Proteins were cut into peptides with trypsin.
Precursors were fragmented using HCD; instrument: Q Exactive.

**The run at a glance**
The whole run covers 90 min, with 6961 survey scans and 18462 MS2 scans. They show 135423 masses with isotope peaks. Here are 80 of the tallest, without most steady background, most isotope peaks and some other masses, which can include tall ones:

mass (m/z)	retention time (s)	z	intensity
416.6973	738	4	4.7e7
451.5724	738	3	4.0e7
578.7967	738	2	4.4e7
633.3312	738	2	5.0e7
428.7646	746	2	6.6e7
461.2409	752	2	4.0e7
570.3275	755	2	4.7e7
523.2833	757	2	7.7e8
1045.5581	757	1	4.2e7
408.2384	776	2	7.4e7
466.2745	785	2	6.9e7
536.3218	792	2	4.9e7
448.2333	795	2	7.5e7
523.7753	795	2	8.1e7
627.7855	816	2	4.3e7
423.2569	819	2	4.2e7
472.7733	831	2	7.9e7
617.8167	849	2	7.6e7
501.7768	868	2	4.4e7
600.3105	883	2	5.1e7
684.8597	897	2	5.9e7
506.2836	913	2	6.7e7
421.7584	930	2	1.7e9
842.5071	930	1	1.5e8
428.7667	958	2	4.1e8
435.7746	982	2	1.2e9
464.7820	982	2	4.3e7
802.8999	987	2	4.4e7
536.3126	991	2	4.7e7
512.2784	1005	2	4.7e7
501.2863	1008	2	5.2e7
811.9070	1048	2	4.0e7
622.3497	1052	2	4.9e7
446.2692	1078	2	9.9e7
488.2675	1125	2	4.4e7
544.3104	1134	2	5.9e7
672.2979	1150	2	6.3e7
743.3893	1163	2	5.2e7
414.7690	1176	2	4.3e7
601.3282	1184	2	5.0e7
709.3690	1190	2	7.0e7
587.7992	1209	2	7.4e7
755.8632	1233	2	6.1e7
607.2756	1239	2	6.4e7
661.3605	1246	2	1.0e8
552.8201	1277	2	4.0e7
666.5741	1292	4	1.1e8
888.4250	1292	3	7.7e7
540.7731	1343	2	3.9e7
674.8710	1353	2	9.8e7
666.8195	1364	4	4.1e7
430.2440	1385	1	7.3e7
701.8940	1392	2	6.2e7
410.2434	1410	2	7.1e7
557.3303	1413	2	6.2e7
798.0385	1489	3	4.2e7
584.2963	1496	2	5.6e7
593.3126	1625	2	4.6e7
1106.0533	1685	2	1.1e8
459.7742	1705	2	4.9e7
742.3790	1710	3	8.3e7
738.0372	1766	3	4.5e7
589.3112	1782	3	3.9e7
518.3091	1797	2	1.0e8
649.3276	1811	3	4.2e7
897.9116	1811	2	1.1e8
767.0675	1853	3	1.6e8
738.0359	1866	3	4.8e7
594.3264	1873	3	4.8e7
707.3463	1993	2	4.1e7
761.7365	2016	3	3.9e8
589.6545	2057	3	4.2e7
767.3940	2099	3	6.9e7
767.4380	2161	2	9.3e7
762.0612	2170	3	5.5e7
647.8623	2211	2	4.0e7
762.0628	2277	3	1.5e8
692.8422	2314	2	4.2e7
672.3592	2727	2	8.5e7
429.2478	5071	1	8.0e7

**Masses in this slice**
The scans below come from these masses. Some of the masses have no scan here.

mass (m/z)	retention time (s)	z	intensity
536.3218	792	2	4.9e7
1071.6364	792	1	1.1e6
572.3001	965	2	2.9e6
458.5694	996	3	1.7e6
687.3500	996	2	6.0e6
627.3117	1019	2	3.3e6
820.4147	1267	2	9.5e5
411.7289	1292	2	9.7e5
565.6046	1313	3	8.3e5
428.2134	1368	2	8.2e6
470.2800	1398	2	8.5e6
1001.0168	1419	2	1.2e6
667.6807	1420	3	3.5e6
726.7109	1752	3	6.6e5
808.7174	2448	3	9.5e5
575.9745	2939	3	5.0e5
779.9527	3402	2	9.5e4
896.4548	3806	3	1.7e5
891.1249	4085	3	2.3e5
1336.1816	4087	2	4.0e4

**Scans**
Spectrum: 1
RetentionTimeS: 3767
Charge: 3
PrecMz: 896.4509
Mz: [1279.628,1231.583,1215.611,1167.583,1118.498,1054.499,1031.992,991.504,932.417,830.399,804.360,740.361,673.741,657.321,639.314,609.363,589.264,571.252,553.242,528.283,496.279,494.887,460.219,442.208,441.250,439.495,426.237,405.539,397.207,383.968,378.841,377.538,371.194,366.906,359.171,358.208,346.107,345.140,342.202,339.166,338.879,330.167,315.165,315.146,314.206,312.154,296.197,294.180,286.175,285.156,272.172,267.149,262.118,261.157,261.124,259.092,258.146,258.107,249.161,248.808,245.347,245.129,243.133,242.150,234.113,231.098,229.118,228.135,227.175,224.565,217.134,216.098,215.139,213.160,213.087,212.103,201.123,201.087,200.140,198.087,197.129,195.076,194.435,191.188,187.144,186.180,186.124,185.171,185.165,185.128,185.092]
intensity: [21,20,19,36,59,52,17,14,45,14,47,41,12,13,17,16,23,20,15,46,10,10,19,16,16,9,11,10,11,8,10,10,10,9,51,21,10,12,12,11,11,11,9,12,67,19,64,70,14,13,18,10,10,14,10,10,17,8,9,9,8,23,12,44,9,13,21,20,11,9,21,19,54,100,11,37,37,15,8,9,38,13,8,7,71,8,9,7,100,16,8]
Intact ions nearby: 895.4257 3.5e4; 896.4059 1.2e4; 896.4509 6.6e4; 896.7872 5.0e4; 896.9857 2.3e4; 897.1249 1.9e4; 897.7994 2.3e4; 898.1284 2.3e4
Possible peptides: {"IVTIAEPFNTELQLWQM(ox)ESFFK": 0.99}
Assignments:
m/z 213.16: b2
m/z 185.17: a2
m/z 294.18: y2
m/z 314.21: b3
m/z 296.20: b3-H2O
m/z 1118.50: y8
m/z 1054.50: y8-CH4SO
m/z 359.17: internal PFN
m/z 804.36: y6
m/z 528.28: y4
m/z 932.42: y7
m/z 740.36: y6-CH4SO
m/z 1167.58: y9-CH4SO
m/z 589.26: internal PFNTE
m/z 1231.58: y9
m/z 460.22: internal PFNT
m/z 639.31: y5-H2O
m/z 441.25: y3
m/z 609.36: b6-H2O
m/z 286.18: internal TIA
m/z 657.32: y5
m/z 345.14: internal NTE
m/z 371.19: internal ELQ

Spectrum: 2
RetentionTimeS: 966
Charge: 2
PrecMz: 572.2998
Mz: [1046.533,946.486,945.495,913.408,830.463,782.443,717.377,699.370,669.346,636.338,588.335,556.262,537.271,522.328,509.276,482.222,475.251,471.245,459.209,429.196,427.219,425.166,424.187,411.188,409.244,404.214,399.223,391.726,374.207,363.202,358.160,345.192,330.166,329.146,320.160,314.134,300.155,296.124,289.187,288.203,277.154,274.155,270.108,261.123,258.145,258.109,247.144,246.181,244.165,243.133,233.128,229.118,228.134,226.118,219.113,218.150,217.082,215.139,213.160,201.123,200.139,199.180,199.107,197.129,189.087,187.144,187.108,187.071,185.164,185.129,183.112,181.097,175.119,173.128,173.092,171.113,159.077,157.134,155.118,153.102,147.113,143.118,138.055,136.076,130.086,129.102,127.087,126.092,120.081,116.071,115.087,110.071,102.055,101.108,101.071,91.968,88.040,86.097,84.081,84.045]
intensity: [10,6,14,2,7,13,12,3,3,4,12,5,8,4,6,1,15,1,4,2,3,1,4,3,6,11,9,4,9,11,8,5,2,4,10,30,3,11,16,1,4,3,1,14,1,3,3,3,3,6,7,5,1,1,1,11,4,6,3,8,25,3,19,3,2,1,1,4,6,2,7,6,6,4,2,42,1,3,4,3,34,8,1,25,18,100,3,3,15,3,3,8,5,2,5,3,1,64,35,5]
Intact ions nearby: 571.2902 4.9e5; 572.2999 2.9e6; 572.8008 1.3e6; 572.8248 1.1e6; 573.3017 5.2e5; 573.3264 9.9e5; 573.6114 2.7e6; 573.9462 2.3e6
Possible peptides: {"PTDIEIADAAK": 0.99}
Assignments:
m/z 129.10: y1-H2O
m/z 86.10: imm L/I
m/z 171.11: a2
m/z 84.08: imm K-NH3
m/z 147.11: y1
m/z 314.13: b3
m/z 200.14: y2-H2O
m/z 199.11: b2
m/z 130.09: y1-NH3
m/z 289.19: y3
m/z 475.25: y5
m/z 945.50: y9
m/z 717.38: y7
m/z 588.34: y6
m/z 404.21: y4
m/z 296.12: b3-H2O
m/z 218.15: y2
m/z 1046.53: y10
m/z 399.22: a4
m/z 201.12: y2-NH3
m/z 358.16: internal DIE
m/z 830.46: y8
m/z 243.13: internal IE
m/z 215.14: internal IE-CO
m/z 181.10: b2-H2O
m/z 84.05: imm E-H2O
m/z 102.06: imm E
m/z 556.26: b5
m/z 229.12: internal DI
m/z 187.07: internal AD
m/z 459.21: internal TDIE
m/z 217.08: internal TD
m/z 329.15: internal ADAA
m/z 699.37: y7-H2O
m/z 427.22: b4
m/z 157.13: internal IA-CO
m/z 258.11: internal ADA
m/z 300.16: internal IAD
m/z 669.35: b6
m/z 330.17: internal TDI
m/z 189.09: internal TD-CO
m/z 429.20: internal EIAD
m/z 185.13: internal IA
m/z 101.11: imm K
m/z 159.08: internal AD-CO
m/z 471.25: internal DIEI
m/z 88.04: imm D

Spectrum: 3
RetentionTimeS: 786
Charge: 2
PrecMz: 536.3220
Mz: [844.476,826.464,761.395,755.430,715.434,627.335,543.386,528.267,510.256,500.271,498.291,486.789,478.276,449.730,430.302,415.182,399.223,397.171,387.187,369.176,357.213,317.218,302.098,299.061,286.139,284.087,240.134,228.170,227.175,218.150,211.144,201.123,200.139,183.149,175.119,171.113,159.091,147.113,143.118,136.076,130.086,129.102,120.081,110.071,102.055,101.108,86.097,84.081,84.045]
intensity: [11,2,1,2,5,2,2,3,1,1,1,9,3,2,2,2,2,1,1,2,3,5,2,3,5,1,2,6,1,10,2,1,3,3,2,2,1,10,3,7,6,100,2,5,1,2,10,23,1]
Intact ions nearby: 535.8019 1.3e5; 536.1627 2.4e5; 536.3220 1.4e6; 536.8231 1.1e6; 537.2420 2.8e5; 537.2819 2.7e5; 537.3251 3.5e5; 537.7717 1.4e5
Possible peptides: {"VKEGDILVAK": 0.90}
Assignments:
m/z 129.10: y1-H2O
m/z 84.08: imm K-NH3
m/z 844.48: y8
m/z 218.15: y2
m/z 86.10: imm L/I
m/z 147.11: y1
m/z 486.79: y9++
m/z 130.09: y1-NH3
m/z 228.17: b2
m/z 317.22: y3
m/z 286.14: internal GDI
m/z 715.43: y7
m/z 357.21: b3
m/z 478.28: y9-NH3++
m/z 200.14: y2-H2O
m/z 302.10: internal EGD
m/z 543.39: y5
m/z 415.18: internal EGDI
m/z 399.22: internal GDIL
m/z 755.43: b7
m/z 430.30: y4
m/z 211.14: b2-NH3
m/z 101.11: imm K
m/z 826.46: y8-H2O
m/z 201.12: y2-NH3
m/z 102.06: imm E
m/z 84.05: imm E-H2O
m/z 284.09: internal EGD-H2O

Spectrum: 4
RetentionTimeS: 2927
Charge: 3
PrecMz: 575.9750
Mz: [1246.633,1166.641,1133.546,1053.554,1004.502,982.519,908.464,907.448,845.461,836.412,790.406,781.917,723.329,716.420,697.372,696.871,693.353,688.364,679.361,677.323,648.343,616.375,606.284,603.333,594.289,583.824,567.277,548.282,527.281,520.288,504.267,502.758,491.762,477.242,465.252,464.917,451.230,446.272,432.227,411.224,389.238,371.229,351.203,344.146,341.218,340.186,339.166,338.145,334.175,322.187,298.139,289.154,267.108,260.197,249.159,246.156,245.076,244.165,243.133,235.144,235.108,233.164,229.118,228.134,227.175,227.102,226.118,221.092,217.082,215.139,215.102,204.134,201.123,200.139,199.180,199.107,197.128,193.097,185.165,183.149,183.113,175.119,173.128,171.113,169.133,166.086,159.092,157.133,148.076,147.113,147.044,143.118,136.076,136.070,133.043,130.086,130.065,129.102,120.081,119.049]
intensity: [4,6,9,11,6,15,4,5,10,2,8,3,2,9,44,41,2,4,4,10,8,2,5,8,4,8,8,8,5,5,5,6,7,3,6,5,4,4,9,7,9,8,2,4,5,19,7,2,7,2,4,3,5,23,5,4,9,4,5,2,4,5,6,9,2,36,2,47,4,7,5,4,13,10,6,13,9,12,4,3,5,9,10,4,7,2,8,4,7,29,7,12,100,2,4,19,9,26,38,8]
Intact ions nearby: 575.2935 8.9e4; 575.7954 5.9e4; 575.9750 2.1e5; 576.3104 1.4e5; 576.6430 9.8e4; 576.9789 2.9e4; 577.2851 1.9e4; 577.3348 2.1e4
Possible peptides: {"YGLPELAHEIVDELK": 0.99}
Assignments:
m/z 136.08: imm Y
m/z 221.09: b2
m/z 697.37: y12++ 13C
m/z 696.87: y12++
m/z 227.10: internal PE
m/z 147.11: y1
m/z 129.10: y1-H2O
m/z 260.20: y2
m/z 130.09: y1-NH3
m/z 340.19: internal LPE
m/z 982.52: y8
m/z 199.11: internal PE-CO
m/z 143.12: internal GL-CO
m/z 193.10: a2
m/z 1053.55: y9
m/z 845.46: y7
m/z 677.32: internal PELAHE
m/z 432.23: b8-H2O++
m/z 716.42: y6
m/z 245.08: internal DE
m/z 389.24: y3
m/z 648.34: y11++
m/z 371.23: y3-H2O
m/z 548.28: internal PELAH
m/z 603.33: y5
m/z 790.41: b14++
m/z 583.82: y10++
m/z 491.76: y8++
m/z 334.18: b3
m/z 411.22: internal PELA
m/z 215.14: internal EL-CO
m/z 1166.64: y10
m/z 465.25: y12+++ 13C
m/z 504.27: y4
m/z 267.11: internal HE
m/z 527.28: y9++
m/z 464.92: y12+++
m/z 215.10: internal VD
m/z 243.13: internal EL
m/z 451.23: internal ELAH
m/z 344.15: internal VDE
m/z 688.36: y12-NH3++
m/z 217.08: internal DE-CO
m/z 171.11: internal GL
m/z 781.92: y14++
m/z 338.15: internal AHE
m/z 322.19: internal LAH

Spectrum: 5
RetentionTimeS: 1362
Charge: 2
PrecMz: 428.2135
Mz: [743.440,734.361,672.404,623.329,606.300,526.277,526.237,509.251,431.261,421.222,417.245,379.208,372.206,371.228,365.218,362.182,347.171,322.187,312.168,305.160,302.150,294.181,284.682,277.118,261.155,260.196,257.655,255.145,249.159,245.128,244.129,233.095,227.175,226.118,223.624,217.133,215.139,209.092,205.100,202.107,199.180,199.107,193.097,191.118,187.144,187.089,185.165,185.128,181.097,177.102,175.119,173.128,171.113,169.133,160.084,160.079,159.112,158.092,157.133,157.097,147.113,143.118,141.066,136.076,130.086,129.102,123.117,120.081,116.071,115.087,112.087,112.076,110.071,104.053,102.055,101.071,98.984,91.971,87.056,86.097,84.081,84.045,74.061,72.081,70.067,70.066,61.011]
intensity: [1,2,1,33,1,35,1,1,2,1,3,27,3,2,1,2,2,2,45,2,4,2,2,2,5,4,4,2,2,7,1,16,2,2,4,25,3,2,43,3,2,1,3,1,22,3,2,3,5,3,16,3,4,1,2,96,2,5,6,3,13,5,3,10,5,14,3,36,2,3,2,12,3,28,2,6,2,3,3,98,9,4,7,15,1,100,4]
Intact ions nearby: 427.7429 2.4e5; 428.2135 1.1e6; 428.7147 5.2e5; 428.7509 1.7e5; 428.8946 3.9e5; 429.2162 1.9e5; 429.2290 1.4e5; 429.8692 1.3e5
Possible peptides: {"MTPFGFR": 0.99}
Assignments:
m/z 70.07: imm P
m/z 312.17: y5++
m/z 205.10: a2
m/z 120.08: imm F
m/z 526.28: y4
m/z 623.33: y5
m/z 104.05: imm M
m/z 379.21: y3
m/z 217.13: internal PF-CO
m/z 233.10: b2
m/z 175.12: y1
m/z 74.06: imm T
m/z 245.13: internal PF
m/z 158.09: y1-NH3
m/z 181.10: internal TP-H2O
m/z 302.15: a3
m/z 171.11: internal TP-CO
m/z 362.18: y3-NH3
m/z 322.19: y2
m/z 305.16: y2-NH3
m/z 112.09: imm R-NH3
m/z 606.30: y5-NH3
m/z 509.25: y4-NH3
m/z 199.11: internal TP

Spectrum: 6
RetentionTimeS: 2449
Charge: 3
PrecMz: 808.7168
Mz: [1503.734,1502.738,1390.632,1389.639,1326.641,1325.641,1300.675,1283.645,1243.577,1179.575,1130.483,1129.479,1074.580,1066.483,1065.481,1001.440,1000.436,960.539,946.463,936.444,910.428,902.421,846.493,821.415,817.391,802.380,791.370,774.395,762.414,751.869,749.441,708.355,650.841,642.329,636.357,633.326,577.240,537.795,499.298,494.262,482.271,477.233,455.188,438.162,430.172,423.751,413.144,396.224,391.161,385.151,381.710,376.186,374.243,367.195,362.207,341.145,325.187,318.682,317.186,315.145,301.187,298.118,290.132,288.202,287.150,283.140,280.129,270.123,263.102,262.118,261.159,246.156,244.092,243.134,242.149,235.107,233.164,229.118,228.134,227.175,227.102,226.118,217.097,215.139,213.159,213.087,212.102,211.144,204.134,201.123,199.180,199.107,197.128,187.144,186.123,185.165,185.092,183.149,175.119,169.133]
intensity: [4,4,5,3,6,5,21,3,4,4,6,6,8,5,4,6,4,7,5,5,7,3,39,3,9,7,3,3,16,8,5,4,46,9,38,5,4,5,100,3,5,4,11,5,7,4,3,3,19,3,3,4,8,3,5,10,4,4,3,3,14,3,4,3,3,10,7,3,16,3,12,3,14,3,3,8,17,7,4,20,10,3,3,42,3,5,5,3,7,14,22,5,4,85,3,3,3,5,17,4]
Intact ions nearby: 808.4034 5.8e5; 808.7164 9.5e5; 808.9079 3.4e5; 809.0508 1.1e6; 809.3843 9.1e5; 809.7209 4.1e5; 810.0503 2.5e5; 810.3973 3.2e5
Possible peptides: {"TLFDQWMSDPENNPIHPNLR": 0.99}
Assignments:
m/z 499.30: y4
m/z 187.14: a2
m/z 650.84: y11++
m/z 215.14: b2
m/z 846.49: y7
m/z 636.36: y5
m/z 1300.68: y11
m/z 391.16: internal FDQ
m/z 175.12: y1
m/z 233.16: internal LF-CO
m/z 263.10: internal FD
m/z 244.09: internal DQ
m/z 261.16: internal LF
m/z 455.19: internal PENN
m/z 227.10: internal PE
m/z 341.15: internal PEN
m/z 642.33: y11-NH3++
m/z 817.39: y14++
m/z 235.11: internal FD-CO
m/z 1074.58: y9
m/z 751.87: y13++
m/z 430.17: internal DQW
m/z 960.54: y8
m/z 910.43: y15++
m/z 482.27: y4-NH3
m/z 213.09: internal DP
m/z 212.10: internal NP
m/z 199.11: internal PE-CO
m/z 362.21: b3
m/z 537.80: y9++
m/z 749.44: y6
m/z 183.15: internal PI-CO
m/z 318.68: y5++
m/z 708.36: y12++
m/z 197.13: b2-H2O
m/z 1503.73: y13 13C
m/z 325.19: internal NPI
m/z 477.23: b4
m/z 577.24: internal FDQW
m/z 423.75: y7++
m/z 376.19: internal LFD
m/z 228.13: internal NL
m/z 1502.74: y13
m/z 315.15: internal QW
m/z 791.37: b6
m/z 287.15: internal QW-CO
m/z 288.20: y2
m/z 1283.65: y11-NH3
m/z 211.14: internal PI
m/z 185.09: internal DP-CO

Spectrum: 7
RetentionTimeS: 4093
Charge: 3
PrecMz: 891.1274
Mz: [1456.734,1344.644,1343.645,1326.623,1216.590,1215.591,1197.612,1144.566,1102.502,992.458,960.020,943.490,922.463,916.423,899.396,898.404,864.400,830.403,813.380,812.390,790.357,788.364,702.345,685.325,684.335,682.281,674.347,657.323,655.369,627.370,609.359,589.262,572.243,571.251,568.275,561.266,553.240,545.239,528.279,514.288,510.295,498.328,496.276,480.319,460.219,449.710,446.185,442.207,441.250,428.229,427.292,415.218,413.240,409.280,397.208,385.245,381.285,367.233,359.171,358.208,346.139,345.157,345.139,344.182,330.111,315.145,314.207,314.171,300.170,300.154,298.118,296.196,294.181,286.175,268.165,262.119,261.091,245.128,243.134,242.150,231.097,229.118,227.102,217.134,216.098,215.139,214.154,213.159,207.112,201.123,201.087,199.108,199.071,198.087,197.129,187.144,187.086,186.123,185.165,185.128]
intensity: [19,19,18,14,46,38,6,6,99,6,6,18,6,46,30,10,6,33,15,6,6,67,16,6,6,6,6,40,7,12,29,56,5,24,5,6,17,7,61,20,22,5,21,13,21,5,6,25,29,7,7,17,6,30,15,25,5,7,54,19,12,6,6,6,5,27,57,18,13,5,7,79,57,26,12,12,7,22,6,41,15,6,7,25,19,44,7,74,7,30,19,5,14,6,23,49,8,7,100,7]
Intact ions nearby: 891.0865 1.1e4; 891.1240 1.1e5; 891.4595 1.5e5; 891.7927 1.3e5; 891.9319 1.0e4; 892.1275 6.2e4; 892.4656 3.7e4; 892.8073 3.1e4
Relative to scan 1, the neutral mass is about 15.97 Da lighter. Shared peaks include scan 1's b2, b3, y2, y3, y4 and y5. Moved by the same mass: scan 1's y9 to 1215.59.
Possible peptides: {"IVTIAEPFNTELQLWQMESFFK": 0.90}
Assignments:
m/z 185.17: a2
m/z 1102.50: y8
m/z 296.20: b3-H2O
m/z 213.16: b2
m/z 788.36: y6
m/z 528.28: y4
m/z 314.21: b3
m/z 294.18: y2
m/z 589.26: internal PFNTE
m/z 359.17: internal PFN
m/z 187.14: internal TI-CO
m/z 916.42: y7
m/z 1216.59: y9 13C
m/z 215.14: internal TI
m/z 242.15: internal LQ
m/z 657.32: y5
m/z 1215.59: y9
m/z 899.40: y7-NH3
m/z 409.28: b4-H2O
m/z 201.12: internal VT
m/z 609.36: b6-H2O
m/z 441.25: y3
m/z 315.15: internal WQ
m/z 286.18: internal TIA
m/z 217.13: internal PF-CO
m/z 385.25: internal VTIA
m/z 197.13: internal TI-H2O
m/z 245.13: internal PF
m/z 460.22: internal PFNT
m/z 1456.73: y11
m/z 216.10: internal NT
m/z 201.09: internal AE
m/z 1344.64: y10 13C
m/z 314.17: internal IAE
m/z 1343.65: y10
m/z 415.22: internal TIAE
m/z 702.35: internal PFNTEL
m/z 231.10: internal TE
m/z 1326.62: y10-NH3
m/z 300.17: internal LW
m/z 480.32: b5-H2O
m/z 627.37: b6
m/z 268.17: internal TIA-H2O
m/z 262.12: internal FN
m/z 898.40: y7-H2O
m/z 428.23: internal QLW
m/z 227.10: internal EP
m/z 214.15: internal LQ-CO
m/z 427.29: b4
m/z 261.09: internal ME
m/z 185.13: internal IA
m/z 345.14: internal NTE
m/z 198.09: internal NT-H2O
m/z 1197.61: b11-H2O
m/z 243.13: internal EL
m/z 344.18: internal TEL
m/z 446.19: internal WQM
m/z 498.33: b5
m/z 449.71: y7-H2O++
m/z 199.11: internal EP-CO

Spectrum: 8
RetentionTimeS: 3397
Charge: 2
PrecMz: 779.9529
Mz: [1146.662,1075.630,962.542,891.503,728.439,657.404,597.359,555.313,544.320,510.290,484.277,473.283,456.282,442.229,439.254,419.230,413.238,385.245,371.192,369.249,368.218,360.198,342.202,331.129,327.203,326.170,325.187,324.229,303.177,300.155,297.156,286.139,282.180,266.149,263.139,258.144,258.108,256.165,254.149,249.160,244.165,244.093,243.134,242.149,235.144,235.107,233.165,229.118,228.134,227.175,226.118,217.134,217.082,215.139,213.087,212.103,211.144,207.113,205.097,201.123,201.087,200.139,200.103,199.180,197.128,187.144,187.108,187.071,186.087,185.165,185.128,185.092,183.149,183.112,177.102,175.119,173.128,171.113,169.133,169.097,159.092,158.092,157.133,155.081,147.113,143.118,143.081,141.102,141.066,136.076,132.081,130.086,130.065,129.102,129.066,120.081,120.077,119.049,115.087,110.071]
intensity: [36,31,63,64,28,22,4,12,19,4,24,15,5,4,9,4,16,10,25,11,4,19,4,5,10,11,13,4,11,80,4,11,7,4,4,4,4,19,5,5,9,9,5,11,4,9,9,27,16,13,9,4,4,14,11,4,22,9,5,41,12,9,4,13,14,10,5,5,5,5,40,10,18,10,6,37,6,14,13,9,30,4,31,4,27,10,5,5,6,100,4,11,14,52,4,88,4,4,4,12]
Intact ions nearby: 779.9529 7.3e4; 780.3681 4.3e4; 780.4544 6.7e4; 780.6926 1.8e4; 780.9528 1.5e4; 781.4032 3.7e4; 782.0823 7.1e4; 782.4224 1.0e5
Possible peptides: {"ALDLALAYALAIGGAR": 0.50, "ALDIALAYALAIGGAR": 0.50}
The I/L forms fit the peaks equally well.
Assignments under the best match:
m/z 136.08: imm Y
m/z 300.16: b3
m/z 891.50: y9
m/z 962.54: y10
m/z 201.12: internal LD-CO
m/z 185.13: b2
m/z 175.12: y1
m/z 1146.66: y12
m/z 157.13: a2
m/z 1075.63: y11
m/z 728.44: y8
m/z 229.12: internal LD
m/z 484.28: b5
m/z 657.40: y7
m/z 360.20: y4
m/z 544.32: y6
m/z 256.17: internal ALA
m/z 228.13: internal IGG
m/z 413.24: b4
m/z 473.28: y5
m/z 171.11: internal IG
m/z 303.18: y3
m/z 369.25: internal LALA
m/z 242.15: internal AIG
m/z 143.12: internal IG-CO
m/z 385.25: a4
m/z 207.11: internal AY-CO
m/z 235.11: internal AY
m/z 456.28: a5
m/z 186.09: internal GGA
m/z 597.36: b6
m/z 129.07: internal GA
m/z 419.23: internal ALAY
m/z 342.20: internal LDL
m/z 158.09: y1-NH3

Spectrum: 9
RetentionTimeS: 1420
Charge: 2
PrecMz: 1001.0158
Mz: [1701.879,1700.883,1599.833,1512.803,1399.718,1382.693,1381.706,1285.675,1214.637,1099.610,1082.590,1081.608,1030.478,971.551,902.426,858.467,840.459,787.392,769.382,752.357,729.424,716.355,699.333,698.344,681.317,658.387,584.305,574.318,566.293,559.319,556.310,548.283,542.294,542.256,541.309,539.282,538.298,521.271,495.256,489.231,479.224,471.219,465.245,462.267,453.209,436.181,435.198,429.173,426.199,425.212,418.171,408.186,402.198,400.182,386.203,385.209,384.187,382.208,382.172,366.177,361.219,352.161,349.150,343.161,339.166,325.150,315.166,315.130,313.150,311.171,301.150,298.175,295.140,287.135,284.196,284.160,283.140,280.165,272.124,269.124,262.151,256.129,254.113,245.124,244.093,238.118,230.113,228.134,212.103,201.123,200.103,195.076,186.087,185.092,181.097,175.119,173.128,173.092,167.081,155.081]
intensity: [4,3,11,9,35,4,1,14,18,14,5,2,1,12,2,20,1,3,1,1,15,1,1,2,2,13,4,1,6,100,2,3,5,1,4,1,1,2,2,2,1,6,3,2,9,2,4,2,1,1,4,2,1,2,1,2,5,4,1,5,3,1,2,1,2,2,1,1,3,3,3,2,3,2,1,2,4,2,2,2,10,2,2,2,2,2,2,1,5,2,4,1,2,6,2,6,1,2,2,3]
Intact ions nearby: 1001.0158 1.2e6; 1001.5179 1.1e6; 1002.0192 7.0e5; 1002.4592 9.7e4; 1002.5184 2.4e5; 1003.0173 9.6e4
Possible peptides: {"AGATTSINADQIEAVPTVSR": 0.99}
Assignments:
m/z 559.32: y5
m/z 1399.72: y13
m/z 858.47: y8
m/z 1214.64: y11
m/z 729.42: y7
m/z 1099.61: y10
m/z 1285.68: y12
m/z 658.39: y6
m/z 971.55: y9
m/z 1599.83: y15
m/z 262.15: y2
m/z 1512.80: y14
m/z 471.22: b6-H2O
m/z 175.12: y1
m/z 384.19: b5-H2O
m/z 542.29: y5-NH3
m/z 212.10: internal GAT-H2O
m/z 1082.59: y10-NH3
m/z 200.10: b3
m/z 1382.69: y13-NH3
m/z 283.14: b4-H2O
m/z 1701.88: y16 13C
m/z 584.31: b7-H2O
m/z 541.31: y5-H2O
m/z 155.08: internal AT-H2O
m/z 301.15: b4
m/z 1700.88: y16
m/z 361.22: y3
m/z 787.39: b9
m/z 462.27: y4
m/z 230.11: internal GAT
m/z 186.09: internal NA
m/z 280.17: internal VPT-H2O
m/z 1081.61: y10-H2O
m/z 173.09: internal AT
m/z 385.21: internal PTVS
m/z 298.18: internal VPT
m/z 489.23: b6
m/z 245.12: y2-NH3
m/z 902.43: b10
m/z 698.34: b8-H2O
m/z 244.09: internal DQ
m/z 201.12: internal SI
m/z 429.17: internal NADQ
m/z 315.17: internal SIN
m/z 1030.48: b11
m/z 1381.71: y13-H2O
m/z 173.13: internal SI-CO
m/z 402.20: b5
m/z 840.46: y8-H2O
m/z 228.13: internal IN
m/z 769.38: b9-H2O
m/z 716.36: b8
m/z 699.33: b8-NH3
m/z 315.13: internal ADQ
m/z 386.20: internal SINA

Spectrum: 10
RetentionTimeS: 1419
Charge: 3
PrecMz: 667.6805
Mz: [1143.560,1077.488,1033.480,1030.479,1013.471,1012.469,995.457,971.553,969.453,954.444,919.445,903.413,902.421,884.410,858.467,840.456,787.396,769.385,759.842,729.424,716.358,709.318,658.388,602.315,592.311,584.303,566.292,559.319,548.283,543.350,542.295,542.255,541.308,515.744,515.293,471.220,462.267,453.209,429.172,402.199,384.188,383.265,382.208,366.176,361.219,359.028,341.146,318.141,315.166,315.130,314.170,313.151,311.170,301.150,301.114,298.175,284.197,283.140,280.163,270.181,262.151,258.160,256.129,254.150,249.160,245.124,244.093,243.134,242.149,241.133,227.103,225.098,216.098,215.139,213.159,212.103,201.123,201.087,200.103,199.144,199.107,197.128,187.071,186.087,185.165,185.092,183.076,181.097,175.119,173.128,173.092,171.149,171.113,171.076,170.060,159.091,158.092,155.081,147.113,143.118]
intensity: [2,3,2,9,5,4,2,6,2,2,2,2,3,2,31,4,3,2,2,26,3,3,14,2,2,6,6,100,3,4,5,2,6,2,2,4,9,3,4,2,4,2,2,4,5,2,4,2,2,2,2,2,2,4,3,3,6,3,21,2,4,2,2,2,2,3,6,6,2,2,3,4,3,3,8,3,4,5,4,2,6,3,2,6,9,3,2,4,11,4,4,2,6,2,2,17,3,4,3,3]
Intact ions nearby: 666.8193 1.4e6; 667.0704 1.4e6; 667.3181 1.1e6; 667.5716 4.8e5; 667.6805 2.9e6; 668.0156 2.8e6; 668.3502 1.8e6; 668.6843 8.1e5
Same neutral mass as scan 9, in a different charge state and at about the same time. Shared peaks include scan 9's y2, y3, y4, y5, y6, y7, y8 and y9.
Possible peptides: {"AGATTSINADQIEAVPTVSR": 0.99}
Assignments:
m/z 559.32: y5
m/z 858.47: y8
m/z 729.42: y7
m/z 280.16: y5++
m/z 658.39: y6
m/z 175.12: y1
m/z 462.27: y4
m/z 1030.48: b11
m/z 971.55: y9
m/z 199.11: internal PT
m/z 243.13: internal IE
m/z 171.11: internal AV
m/z 541.31: y5-H2O
m/z 244.09: internal DQ
m/z 186.09: internal NA
m/z 584.30: b7-H2O
m/z 361.22: y3
m/z 542.30: y5-NH3
m/z 201.09: internal EA
m/z 1013.47: b11-H2O 13C
m/z 262.15: y2
m/z 201.12: internal SI
m/z 1012.47: b11-H2O
m/z 429.17: internal NADQ
m/z 384.19: b5-H2O
m/z 840.46: y8-H2O
m/z 155.08: internal AT-H2O
m/z 471.22: b6-H2O
m/z 173.13: internal SI-CO
m/z 301.15: b4
m/z 173.09: internal AT
m/z 181.10: internal PT-H2O
m/z 200.10: b3
m/z 283.14: b4-H2O
m/z 143.12: internal AV-CO
m/z 158.09: y1-NH3
m/z 301.11: internal NAD
m/z 197.13: internal VP
m/z 787.40: b9
m/z 216.10: internal DQ-CO
m/z 245.12: y2-NH3
m/z 716.36: b8
m/z 902.42: b10
m/z 215.14: internal IE-CO
m/z 298.18: internal VPT
m/z 187.07: internal AD
m/z 314.17: internal IEA
m/z 315.17: internal SIN
m/z 602.32: b7
m/z 769.39: b9-H2O
m/z 402.20: b5
m/z 315.13: internal ADQ
m/z 884.41: b10-H2O
m/z 1143.56: b12
m/z 242.15: internal QI
m/z 183.08: internal EA-H2O

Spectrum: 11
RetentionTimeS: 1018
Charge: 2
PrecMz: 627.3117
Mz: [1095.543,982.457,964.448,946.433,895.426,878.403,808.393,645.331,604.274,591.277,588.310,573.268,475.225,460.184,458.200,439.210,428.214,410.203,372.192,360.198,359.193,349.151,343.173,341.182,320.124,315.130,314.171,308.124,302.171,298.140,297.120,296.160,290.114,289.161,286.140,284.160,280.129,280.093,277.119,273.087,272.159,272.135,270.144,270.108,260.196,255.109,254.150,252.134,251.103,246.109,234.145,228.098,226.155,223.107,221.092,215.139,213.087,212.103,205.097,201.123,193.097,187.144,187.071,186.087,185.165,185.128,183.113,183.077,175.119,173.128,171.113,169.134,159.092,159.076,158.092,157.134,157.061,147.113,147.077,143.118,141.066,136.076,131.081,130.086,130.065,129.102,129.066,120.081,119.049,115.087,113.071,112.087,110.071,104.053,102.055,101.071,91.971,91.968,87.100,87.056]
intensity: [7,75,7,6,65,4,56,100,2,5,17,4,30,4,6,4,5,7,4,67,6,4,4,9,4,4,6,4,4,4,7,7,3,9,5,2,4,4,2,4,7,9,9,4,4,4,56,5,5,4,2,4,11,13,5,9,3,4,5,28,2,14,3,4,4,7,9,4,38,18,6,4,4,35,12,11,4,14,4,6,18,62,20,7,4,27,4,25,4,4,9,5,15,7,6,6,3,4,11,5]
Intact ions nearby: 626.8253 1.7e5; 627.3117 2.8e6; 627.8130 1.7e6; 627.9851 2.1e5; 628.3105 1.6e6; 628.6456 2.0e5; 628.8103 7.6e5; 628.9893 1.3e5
Possible peptides: {"GTLSSYGLDANR": 0.99}
Assignments:
m/z 645.33: y6
m/z 982.46: y9
m/z 360.20: y3
m/z 895.43: y8
m/z 136.08: imm Y
m/z 808.39: y7
m/z 254.15: b3-H2O
m/z 175.12: y1
m/z 159.08: b2
m/z 475.23: y4
m/z 201.12: internal LS
m/z 131.08: a2
m/z 141.07: b2-H2O
m/z 173.13: internal LS-CO
m/z 588.31: y5
m/z 187.14: internal TL-CO
m/z 223.11: internal SY-CO
m/z 158.09: y1-NH3
m/z 341.18: b4-H2O
m/z 289.16: y2
m/z 272.14: y2-NH3
m/z 215.14: internal TL
m/z 183.11: internal LS-H2O
m/z 1095.54: y10
m/z 272.16: b3
m/z 964.45: y9-H2O
m/z 143.12: internal GL-CO
m/z 359.19: b4
m/z 171.11: internal GL
m/z 458.20: y4-NH3
m/z 251.10: internal SY
m/z 87.06: imm N
m/z 112.09: imm R-NH3
m/z 428.21: b5-H2O
m/z 286.14: internal GLD
m/z 221.09: internal YG
m/z 591.28: b6-H2O
m/z 343.17: y3-NH3
m/z 308.12: internal SYG
m/z 302.17: internal TLS
m/z 439.21: y8-H2O++
m/z 878.40: y8-NH3
m/z 186.09: internal AN
m/z 290.11: internal SYG-H2O
m/z 187.07: internal DA
m/z 284.16: internal TLS-H2O
m/z 193.10: internal YG-CO

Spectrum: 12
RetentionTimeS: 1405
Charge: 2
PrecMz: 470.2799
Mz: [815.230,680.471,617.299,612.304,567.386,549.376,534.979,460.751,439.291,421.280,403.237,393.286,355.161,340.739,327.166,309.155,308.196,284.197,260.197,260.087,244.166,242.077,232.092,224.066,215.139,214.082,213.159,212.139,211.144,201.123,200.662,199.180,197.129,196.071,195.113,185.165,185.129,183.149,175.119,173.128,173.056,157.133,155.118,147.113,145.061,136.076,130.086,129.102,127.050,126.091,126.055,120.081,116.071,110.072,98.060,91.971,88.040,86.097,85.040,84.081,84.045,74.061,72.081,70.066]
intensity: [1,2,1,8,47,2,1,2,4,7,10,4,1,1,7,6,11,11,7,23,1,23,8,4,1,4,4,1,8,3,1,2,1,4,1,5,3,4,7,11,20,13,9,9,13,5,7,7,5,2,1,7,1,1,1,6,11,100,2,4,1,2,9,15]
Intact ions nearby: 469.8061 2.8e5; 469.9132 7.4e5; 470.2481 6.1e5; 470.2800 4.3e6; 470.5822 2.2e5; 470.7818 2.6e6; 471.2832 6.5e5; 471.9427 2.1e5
Possible peptides: {"DGSLPPIIK": 0.75}
Assignments:
m/z 86.10: imm L/I
m/z 567.39: y5
m/z 260.09: b3
m/z 242.08: b3-H2O
m/z 173.06: b2
m/z 70.07: imm P
m/z 145.06: a2
m/z 88.04: a1
m/z 173.13: internal SL-CO
m/z 284.20: y5++
m/z 308.20: internal LPP
m/z 147.11: y1
m/z 232.09: a3
m/z 211.14: internal LP
m/z 421.28: internal LPPI
m/z 260.20: y2
m/z 129.10: y1-H2O
m/z 130.09: y1-NH3
m/z 183.15: internal LP-CO
m/z 84.08: imm K-NH3
m/z 201.12: internal SL
m/z 680.47: y6
m/z 355.16: b4-H2O
m/z 195.11: internal PP
m/z 340.74: y6++

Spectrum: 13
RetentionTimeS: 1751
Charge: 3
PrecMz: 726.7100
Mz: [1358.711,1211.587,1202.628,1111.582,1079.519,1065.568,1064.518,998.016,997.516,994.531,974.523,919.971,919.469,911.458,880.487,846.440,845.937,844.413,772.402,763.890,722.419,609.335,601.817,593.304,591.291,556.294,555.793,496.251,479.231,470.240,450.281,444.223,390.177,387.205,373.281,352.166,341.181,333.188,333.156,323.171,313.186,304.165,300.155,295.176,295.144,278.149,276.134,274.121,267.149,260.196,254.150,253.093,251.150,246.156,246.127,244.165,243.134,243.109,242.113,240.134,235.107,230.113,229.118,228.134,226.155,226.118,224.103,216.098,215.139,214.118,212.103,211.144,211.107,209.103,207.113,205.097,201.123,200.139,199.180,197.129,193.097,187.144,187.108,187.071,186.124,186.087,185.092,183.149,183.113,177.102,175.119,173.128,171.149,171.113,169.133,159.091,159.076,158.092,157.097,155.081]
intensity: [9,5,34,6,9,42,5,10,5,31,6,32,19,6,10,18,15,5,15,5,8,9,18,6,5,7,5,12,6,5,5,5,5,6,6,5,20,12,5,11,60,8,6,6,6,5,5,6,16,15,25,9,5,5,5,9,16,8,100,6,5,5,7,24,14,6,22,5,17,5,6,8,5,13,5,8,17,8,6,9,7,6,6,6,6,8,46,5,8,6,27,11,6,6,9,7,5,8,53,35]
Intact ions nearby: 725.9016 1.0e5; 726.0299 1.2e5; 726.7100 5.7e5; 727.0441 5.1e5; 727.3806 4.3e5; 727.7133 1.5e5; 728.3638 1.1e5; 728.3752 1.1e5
Possible peptides: {"SPGVFFGQGVHANGTLLYSAR": 0.99}
Assignments:
m/z 242.11: b3
m/z 313.19: a4
m/z 157.10: a2
m/z 185.09: b2
m/z 1065.57: y10
m/z 155.08: internal PG
m/z 1202.63: y11
m/z 919.97: y17++ 13C
m/z 994.53: y9
m/z 175.12: y1
m/z 254.15: internal PGV
m/z 224.10: b3-H2O
m/z 341.18: b4
m/z 919.47: y17++
m/z 846.44: y16++ 13C
m/z 601.82: y11++
m/z 215.14: internal TL
m/z 267.15: internal FF-CO
m/z 772.40: y15++
m/z 845.94: y16++
m/z 209.10: internal HA
m/z 333.19: y3
m/z 496.25: y4
m/z 323.17: b4-H2O
m/z 998.02: y19++ 13C
m/z 880.49: y8
m/z 197.13: internal TL-H2O
m/z 609.34: y5
m/z 1358.71: y13
m/z 186.09: internal GQ
m/z 722.42: y6
m/z 205.10: internal FG
m/z 304.17: internal GVF
m/z 243.11: internal GQG
m/z 158.09: y1-NH3
m/z 295.14: internal FF
m/z 593.30: y11-NH3++
m/z 187.14: internal TL-CO
m/z 177.10: internal FG-CO
m/z 390.18: internal FGQG
m/z 214.12: a3
m/z 763.89: y15-NH3++
m/z 470.24: b5-H2O
m/z 333.16: internal FGQ
m/z 159.08: internal GT
m/z 246.16: y2
m/z 997.52: y19++
m/z 352.17: internal FFG

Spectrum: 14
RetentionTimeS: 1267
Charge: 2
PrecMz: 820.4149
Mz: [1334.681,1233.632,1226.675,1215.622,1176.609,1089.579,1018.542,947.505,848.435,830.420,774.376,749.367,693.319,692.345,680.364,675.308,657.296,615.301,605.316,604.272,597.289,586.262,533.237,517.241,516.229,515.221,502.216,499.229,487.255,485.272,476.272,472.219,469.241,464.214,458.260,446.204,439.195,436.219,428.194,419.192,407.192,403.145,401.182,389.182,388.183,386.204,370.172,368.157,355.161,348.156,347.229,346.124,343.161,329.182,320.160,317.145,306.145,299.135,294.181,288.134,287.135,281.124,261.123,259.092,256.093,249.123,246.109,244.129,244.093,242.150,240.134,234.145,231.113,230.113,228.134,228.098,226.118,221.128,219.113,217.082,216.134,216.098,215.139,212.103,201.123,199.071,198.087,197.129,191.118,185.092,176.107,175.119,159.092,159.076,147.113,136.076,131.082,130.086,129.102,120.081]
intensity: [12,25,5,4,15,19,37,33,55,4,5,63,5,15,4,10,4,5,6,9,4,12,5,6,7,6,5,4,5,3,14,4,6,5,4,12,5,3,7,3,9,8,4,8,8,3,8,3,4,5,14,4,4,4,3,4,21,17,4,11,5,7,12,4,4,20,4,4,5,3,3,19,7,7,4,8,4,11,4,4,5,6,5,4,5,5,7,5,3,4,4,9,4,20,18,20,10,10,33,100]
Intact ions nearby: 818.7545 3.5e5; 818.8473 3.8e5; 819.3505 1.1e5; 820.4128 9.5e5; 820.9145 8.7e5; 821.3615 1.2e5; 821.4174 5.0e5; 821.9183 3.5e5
Possible peptides: {"SAFTGSAAVVGSEELSK": 0.99}
Assignments:
m/z 120.08: imm F
m/z 749.37: y7
m/z 848.44: y8
m/z 1018.54: y10
m/z 129.10: y1-H2O
m/z 947.51: y9
m/z 1233.63: y13
m/z 306.15: b3
m/z 249.12: internal FT
m/z 159.08: b2
m/z 1089.58: y11
m/z 234.15: y2
m/z 147.11: y1
m/z 692.35: y6
m/z 1176.61: y12
m/z 347.23: y3
m/z 476.27: y4
m/z 446.20: b5-H2O
m/z 1334.68: y14
m/z 288.13: b3-H2O
m/z 221.13: internal FT-CO
m/z 675.31: b8-H2O
m/z 130.09: y1-NH3
m/z 131.08: a2
m/z 407.19: b4
m/z 604.27: b7-H2O
m/z 389.18: b4-H2O
m/z 228.10: internal TGS-H2O
m/z 403.15: internal GSEE
m/z 231.11: internal FT-H2O
m/z 230.11: internal SAA
m/z 198.09: internal GSA-H2O
m/z 605.32: y5
m/z 216.10: internal GSA
m/z 533.24: b6-H2O
m/z 201.12: internal LS
m/z 693.32: b8
m/z 774.38: b9-H2O
m/z 464.21: b5
m/z 287.14: internal GSAA
m/z 216.13: y2-H2O
m/z 199.07: internal SE-H2O
m/z 346.12: internal SEE
m/z 246.11: internal TGS
m/z 217.08: internal SE
m/z 219.11: internal AF
m/z 1215.62: y13-H2O
m/z 212.10: internal SAA-H2O
m/z 259.09: internal EE
m/z 317.15: internal TGSA
m/z 329.18: internal SAAV
m/z 830.42: y8-H2O
m/z 244.13: internal VGS
m/z 458.26: y4-H2O
m/z 226.12: internal VGS-H2O
m/z 242.15: internal AAV
m/z 320.16: internal AFT
m/z 191.12: internal AF-CO
m/z 436.22: a5

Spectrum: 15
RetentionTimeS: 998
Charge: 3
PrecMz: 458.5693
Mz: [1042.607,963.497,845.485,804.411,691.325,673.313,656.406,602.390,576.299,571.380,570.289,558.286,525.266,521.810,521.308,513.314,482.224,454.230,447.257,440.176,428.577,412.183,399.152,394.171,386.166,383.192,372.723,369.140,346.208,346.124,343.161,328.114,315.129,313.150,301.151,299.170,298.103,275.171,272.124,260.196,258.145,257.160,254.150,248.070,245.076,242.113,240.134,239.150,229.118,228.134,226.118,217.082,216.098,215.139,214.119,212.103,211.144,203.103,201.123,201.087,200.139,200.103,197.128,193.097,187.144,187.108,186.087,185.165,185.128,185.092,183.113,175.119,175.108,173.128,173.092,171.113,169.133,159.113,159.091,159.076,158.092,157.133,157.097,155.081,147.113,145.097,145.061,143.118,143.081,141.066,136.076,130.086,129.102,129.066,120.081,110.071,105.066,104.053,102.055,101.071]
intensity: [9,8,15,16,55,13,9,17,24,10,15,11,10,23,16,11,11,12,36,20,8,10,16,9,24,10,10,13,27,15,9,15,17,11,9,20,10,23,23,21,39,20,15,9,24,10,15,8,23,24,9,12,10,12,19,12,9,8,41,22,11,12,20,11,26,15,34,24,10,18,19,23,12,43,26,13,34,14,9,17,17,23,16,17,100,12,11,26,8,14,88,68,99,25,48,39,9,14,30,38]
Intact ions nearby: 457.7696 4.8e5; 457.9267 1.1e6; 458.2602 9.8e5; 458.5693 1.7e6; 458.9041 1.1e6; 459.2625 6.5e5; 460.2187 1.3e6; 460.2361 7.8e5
Possible peptides: {"INAEAALDETAQK": 0.99}
Assignments:
m/z 147.11: y1
m/z 129.10: y1-H2O
m/z 130.09: y1-NH3
m/z 691.33: y6
m/z 258.15: y2-NH3
m/z 101.07: imm Q
m/z 447.26: y4
m/z 102.06: imm E
m/z 346.21: y3
m/z 228.13: b2
m/z 576.30: y5
m/z 386.17: internal NAEA
m/z 272.12: internal AEA
m/z 275.17: y2
m/z 257.16: y2-H2O
m/z 299.17: b3
m/z 315.13: internal NAE
m/z 804.41: y7
m/z 346.12: internal DET
m/z 328.11: internal DET-H2O
m/z 570.29: b6
m/z 673.31: y6-H2O
m/z 200.14: a2
m/z 558.29: y5-H2O
m/z 482.22: b5-NH3
m/z 301.15: internal TAQ
m/z 343.16: internal AEAA

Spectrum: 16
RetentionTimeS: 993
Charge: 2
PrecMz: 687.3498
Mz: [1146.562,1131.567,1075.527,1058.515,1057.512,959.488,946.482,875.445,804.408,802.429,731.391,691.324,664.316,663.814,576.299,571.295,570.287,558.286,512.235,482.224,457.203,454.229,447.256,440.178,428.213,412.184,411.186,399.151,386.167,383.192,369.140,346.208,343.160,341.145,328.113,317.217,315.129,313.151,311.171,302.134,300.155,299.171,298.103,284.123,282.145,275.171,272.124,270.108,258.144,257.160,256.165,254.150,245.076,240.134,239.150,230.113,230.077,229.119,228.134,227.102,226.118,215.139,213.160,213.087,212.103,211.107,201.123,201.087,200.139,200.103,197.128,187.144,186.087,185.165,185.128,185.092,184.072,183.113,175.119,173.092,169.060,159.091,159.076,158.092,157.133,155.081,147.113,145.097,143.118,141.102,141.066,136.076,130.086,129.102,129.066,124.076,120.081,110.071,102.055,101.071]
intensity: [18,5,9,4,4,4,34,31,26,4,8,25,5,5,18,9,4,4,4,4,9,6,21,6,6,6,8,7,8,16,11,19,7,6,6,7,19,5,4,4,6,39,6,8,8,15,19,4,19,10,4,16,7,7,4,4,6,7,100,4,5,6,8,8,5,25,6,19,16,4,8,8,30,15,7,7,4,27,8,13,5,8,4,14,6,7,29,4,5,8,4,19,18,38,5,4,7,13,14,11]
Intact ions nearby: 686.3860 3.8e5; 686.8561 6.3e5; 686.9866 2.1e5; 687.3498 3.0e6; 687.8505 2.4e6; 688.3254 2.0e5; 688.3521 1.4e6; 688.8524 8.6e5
The same neutral mass as scan 15, at another charge and at about the same time. Recurring here: scan 15's b6, y1, y2, y3, y4, y5, y6 and y7.
Possible peptides: {"INAEAALDETAQK": 0.99}
Assignments:
m/z 228.13: b2
m/z 299.17: b3
m/z 129.10: y1-H2O
m/z 946.48: y9
m/z 875.45: y8
m/z 186.09: internal NA
m/z 147.11: y1
m/z 804.41: y7
m/z 211.11: b2-NH3
m/z 691.32: y6
m/z 447.26: y4
m/z 201.09: internal AE
m/z 346.21: y3
m/z 258.14: y2-NH3
m/z 272.12: internal AEA
m/z 315.13: internal NAE
m/z 1146.56: y11
m/z 576.30: y5
m/z 130.09: y1-NH3
m/z 200.14: a2
m/z 275.17: y2
m/z 158.09: internal NA-CO
m/z 102.06: imm E
m/z 173.09: internal TA
m/z 101.07: imm Q
m/z 257.16: y2-H2O
m/z 1075.53: y10
m/z 386.17: internal NAEA
m/z 284.12: internal ETA-H2O
m/z 282.15: b3-NH3
m/z 411.19: b4-NH3
m/z 155.08: internal TA-H2O
m/z 229.12: internal LD
m/z 343.16: internal AEAA
m/z 185.13: internal AL
m/z 245.08: internal DE
m/z 157.13: internal AL-CO
m/z 428.21: b4
m/z 201.12: internal LD-CO
m/z 300.16: internal ALD
m/z 200.10: internal AQ
m/z 558.29: y5-H2O
m/z 1058.52: y10-H2O 13C
m/z 256.17: internal AAL
m/z 482.22: b5-NH3
m/z 1057.51: y10-H2O
m/z 145.10: internal TA-CO
m/z 570.29: b6
m/z 302.13: internal ETA

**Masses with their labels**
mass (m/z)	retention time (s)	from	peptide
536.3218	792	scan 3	VKEGDILVAK
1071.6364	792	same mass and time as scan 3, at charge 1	VKEGDILVAK
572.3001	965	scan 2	PTDIEIADAAK
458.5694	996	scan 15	INAEAALDETAQK
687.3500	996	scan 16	INAEAALDETAQK
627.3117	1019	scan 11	GTLSSYGLDANR
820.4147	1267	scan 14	SAFTGSAAVVGSEELSK
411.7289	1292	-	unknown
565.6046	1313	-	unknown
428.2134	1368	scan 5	MTPFGFR
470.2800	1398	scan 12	DGSLPPIIK (uncertain)
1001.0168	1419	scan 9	AGATTSINADQIEAVPTVSR
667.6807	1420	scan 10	AGATTSINADQIEAVPTVSR
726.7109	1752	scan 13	SPGVFFGQGVHANGTLLYSAR
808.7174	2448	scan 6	TLFDQWMSDPENNPIHPNLR
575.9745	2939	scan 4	YGLPELAHEIVDELK
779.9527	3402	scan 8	ALDLALAYALAIGGAR (I or L uncertain)
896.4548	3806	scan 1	IVTIAEPFNTELQLWQM(ox)ESFFK
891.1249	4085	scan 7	IVTIAEPFNTELQLWQMESFFK
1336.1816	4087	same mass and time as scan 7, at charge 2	IVTIAEPFNTELQLWQMESFFK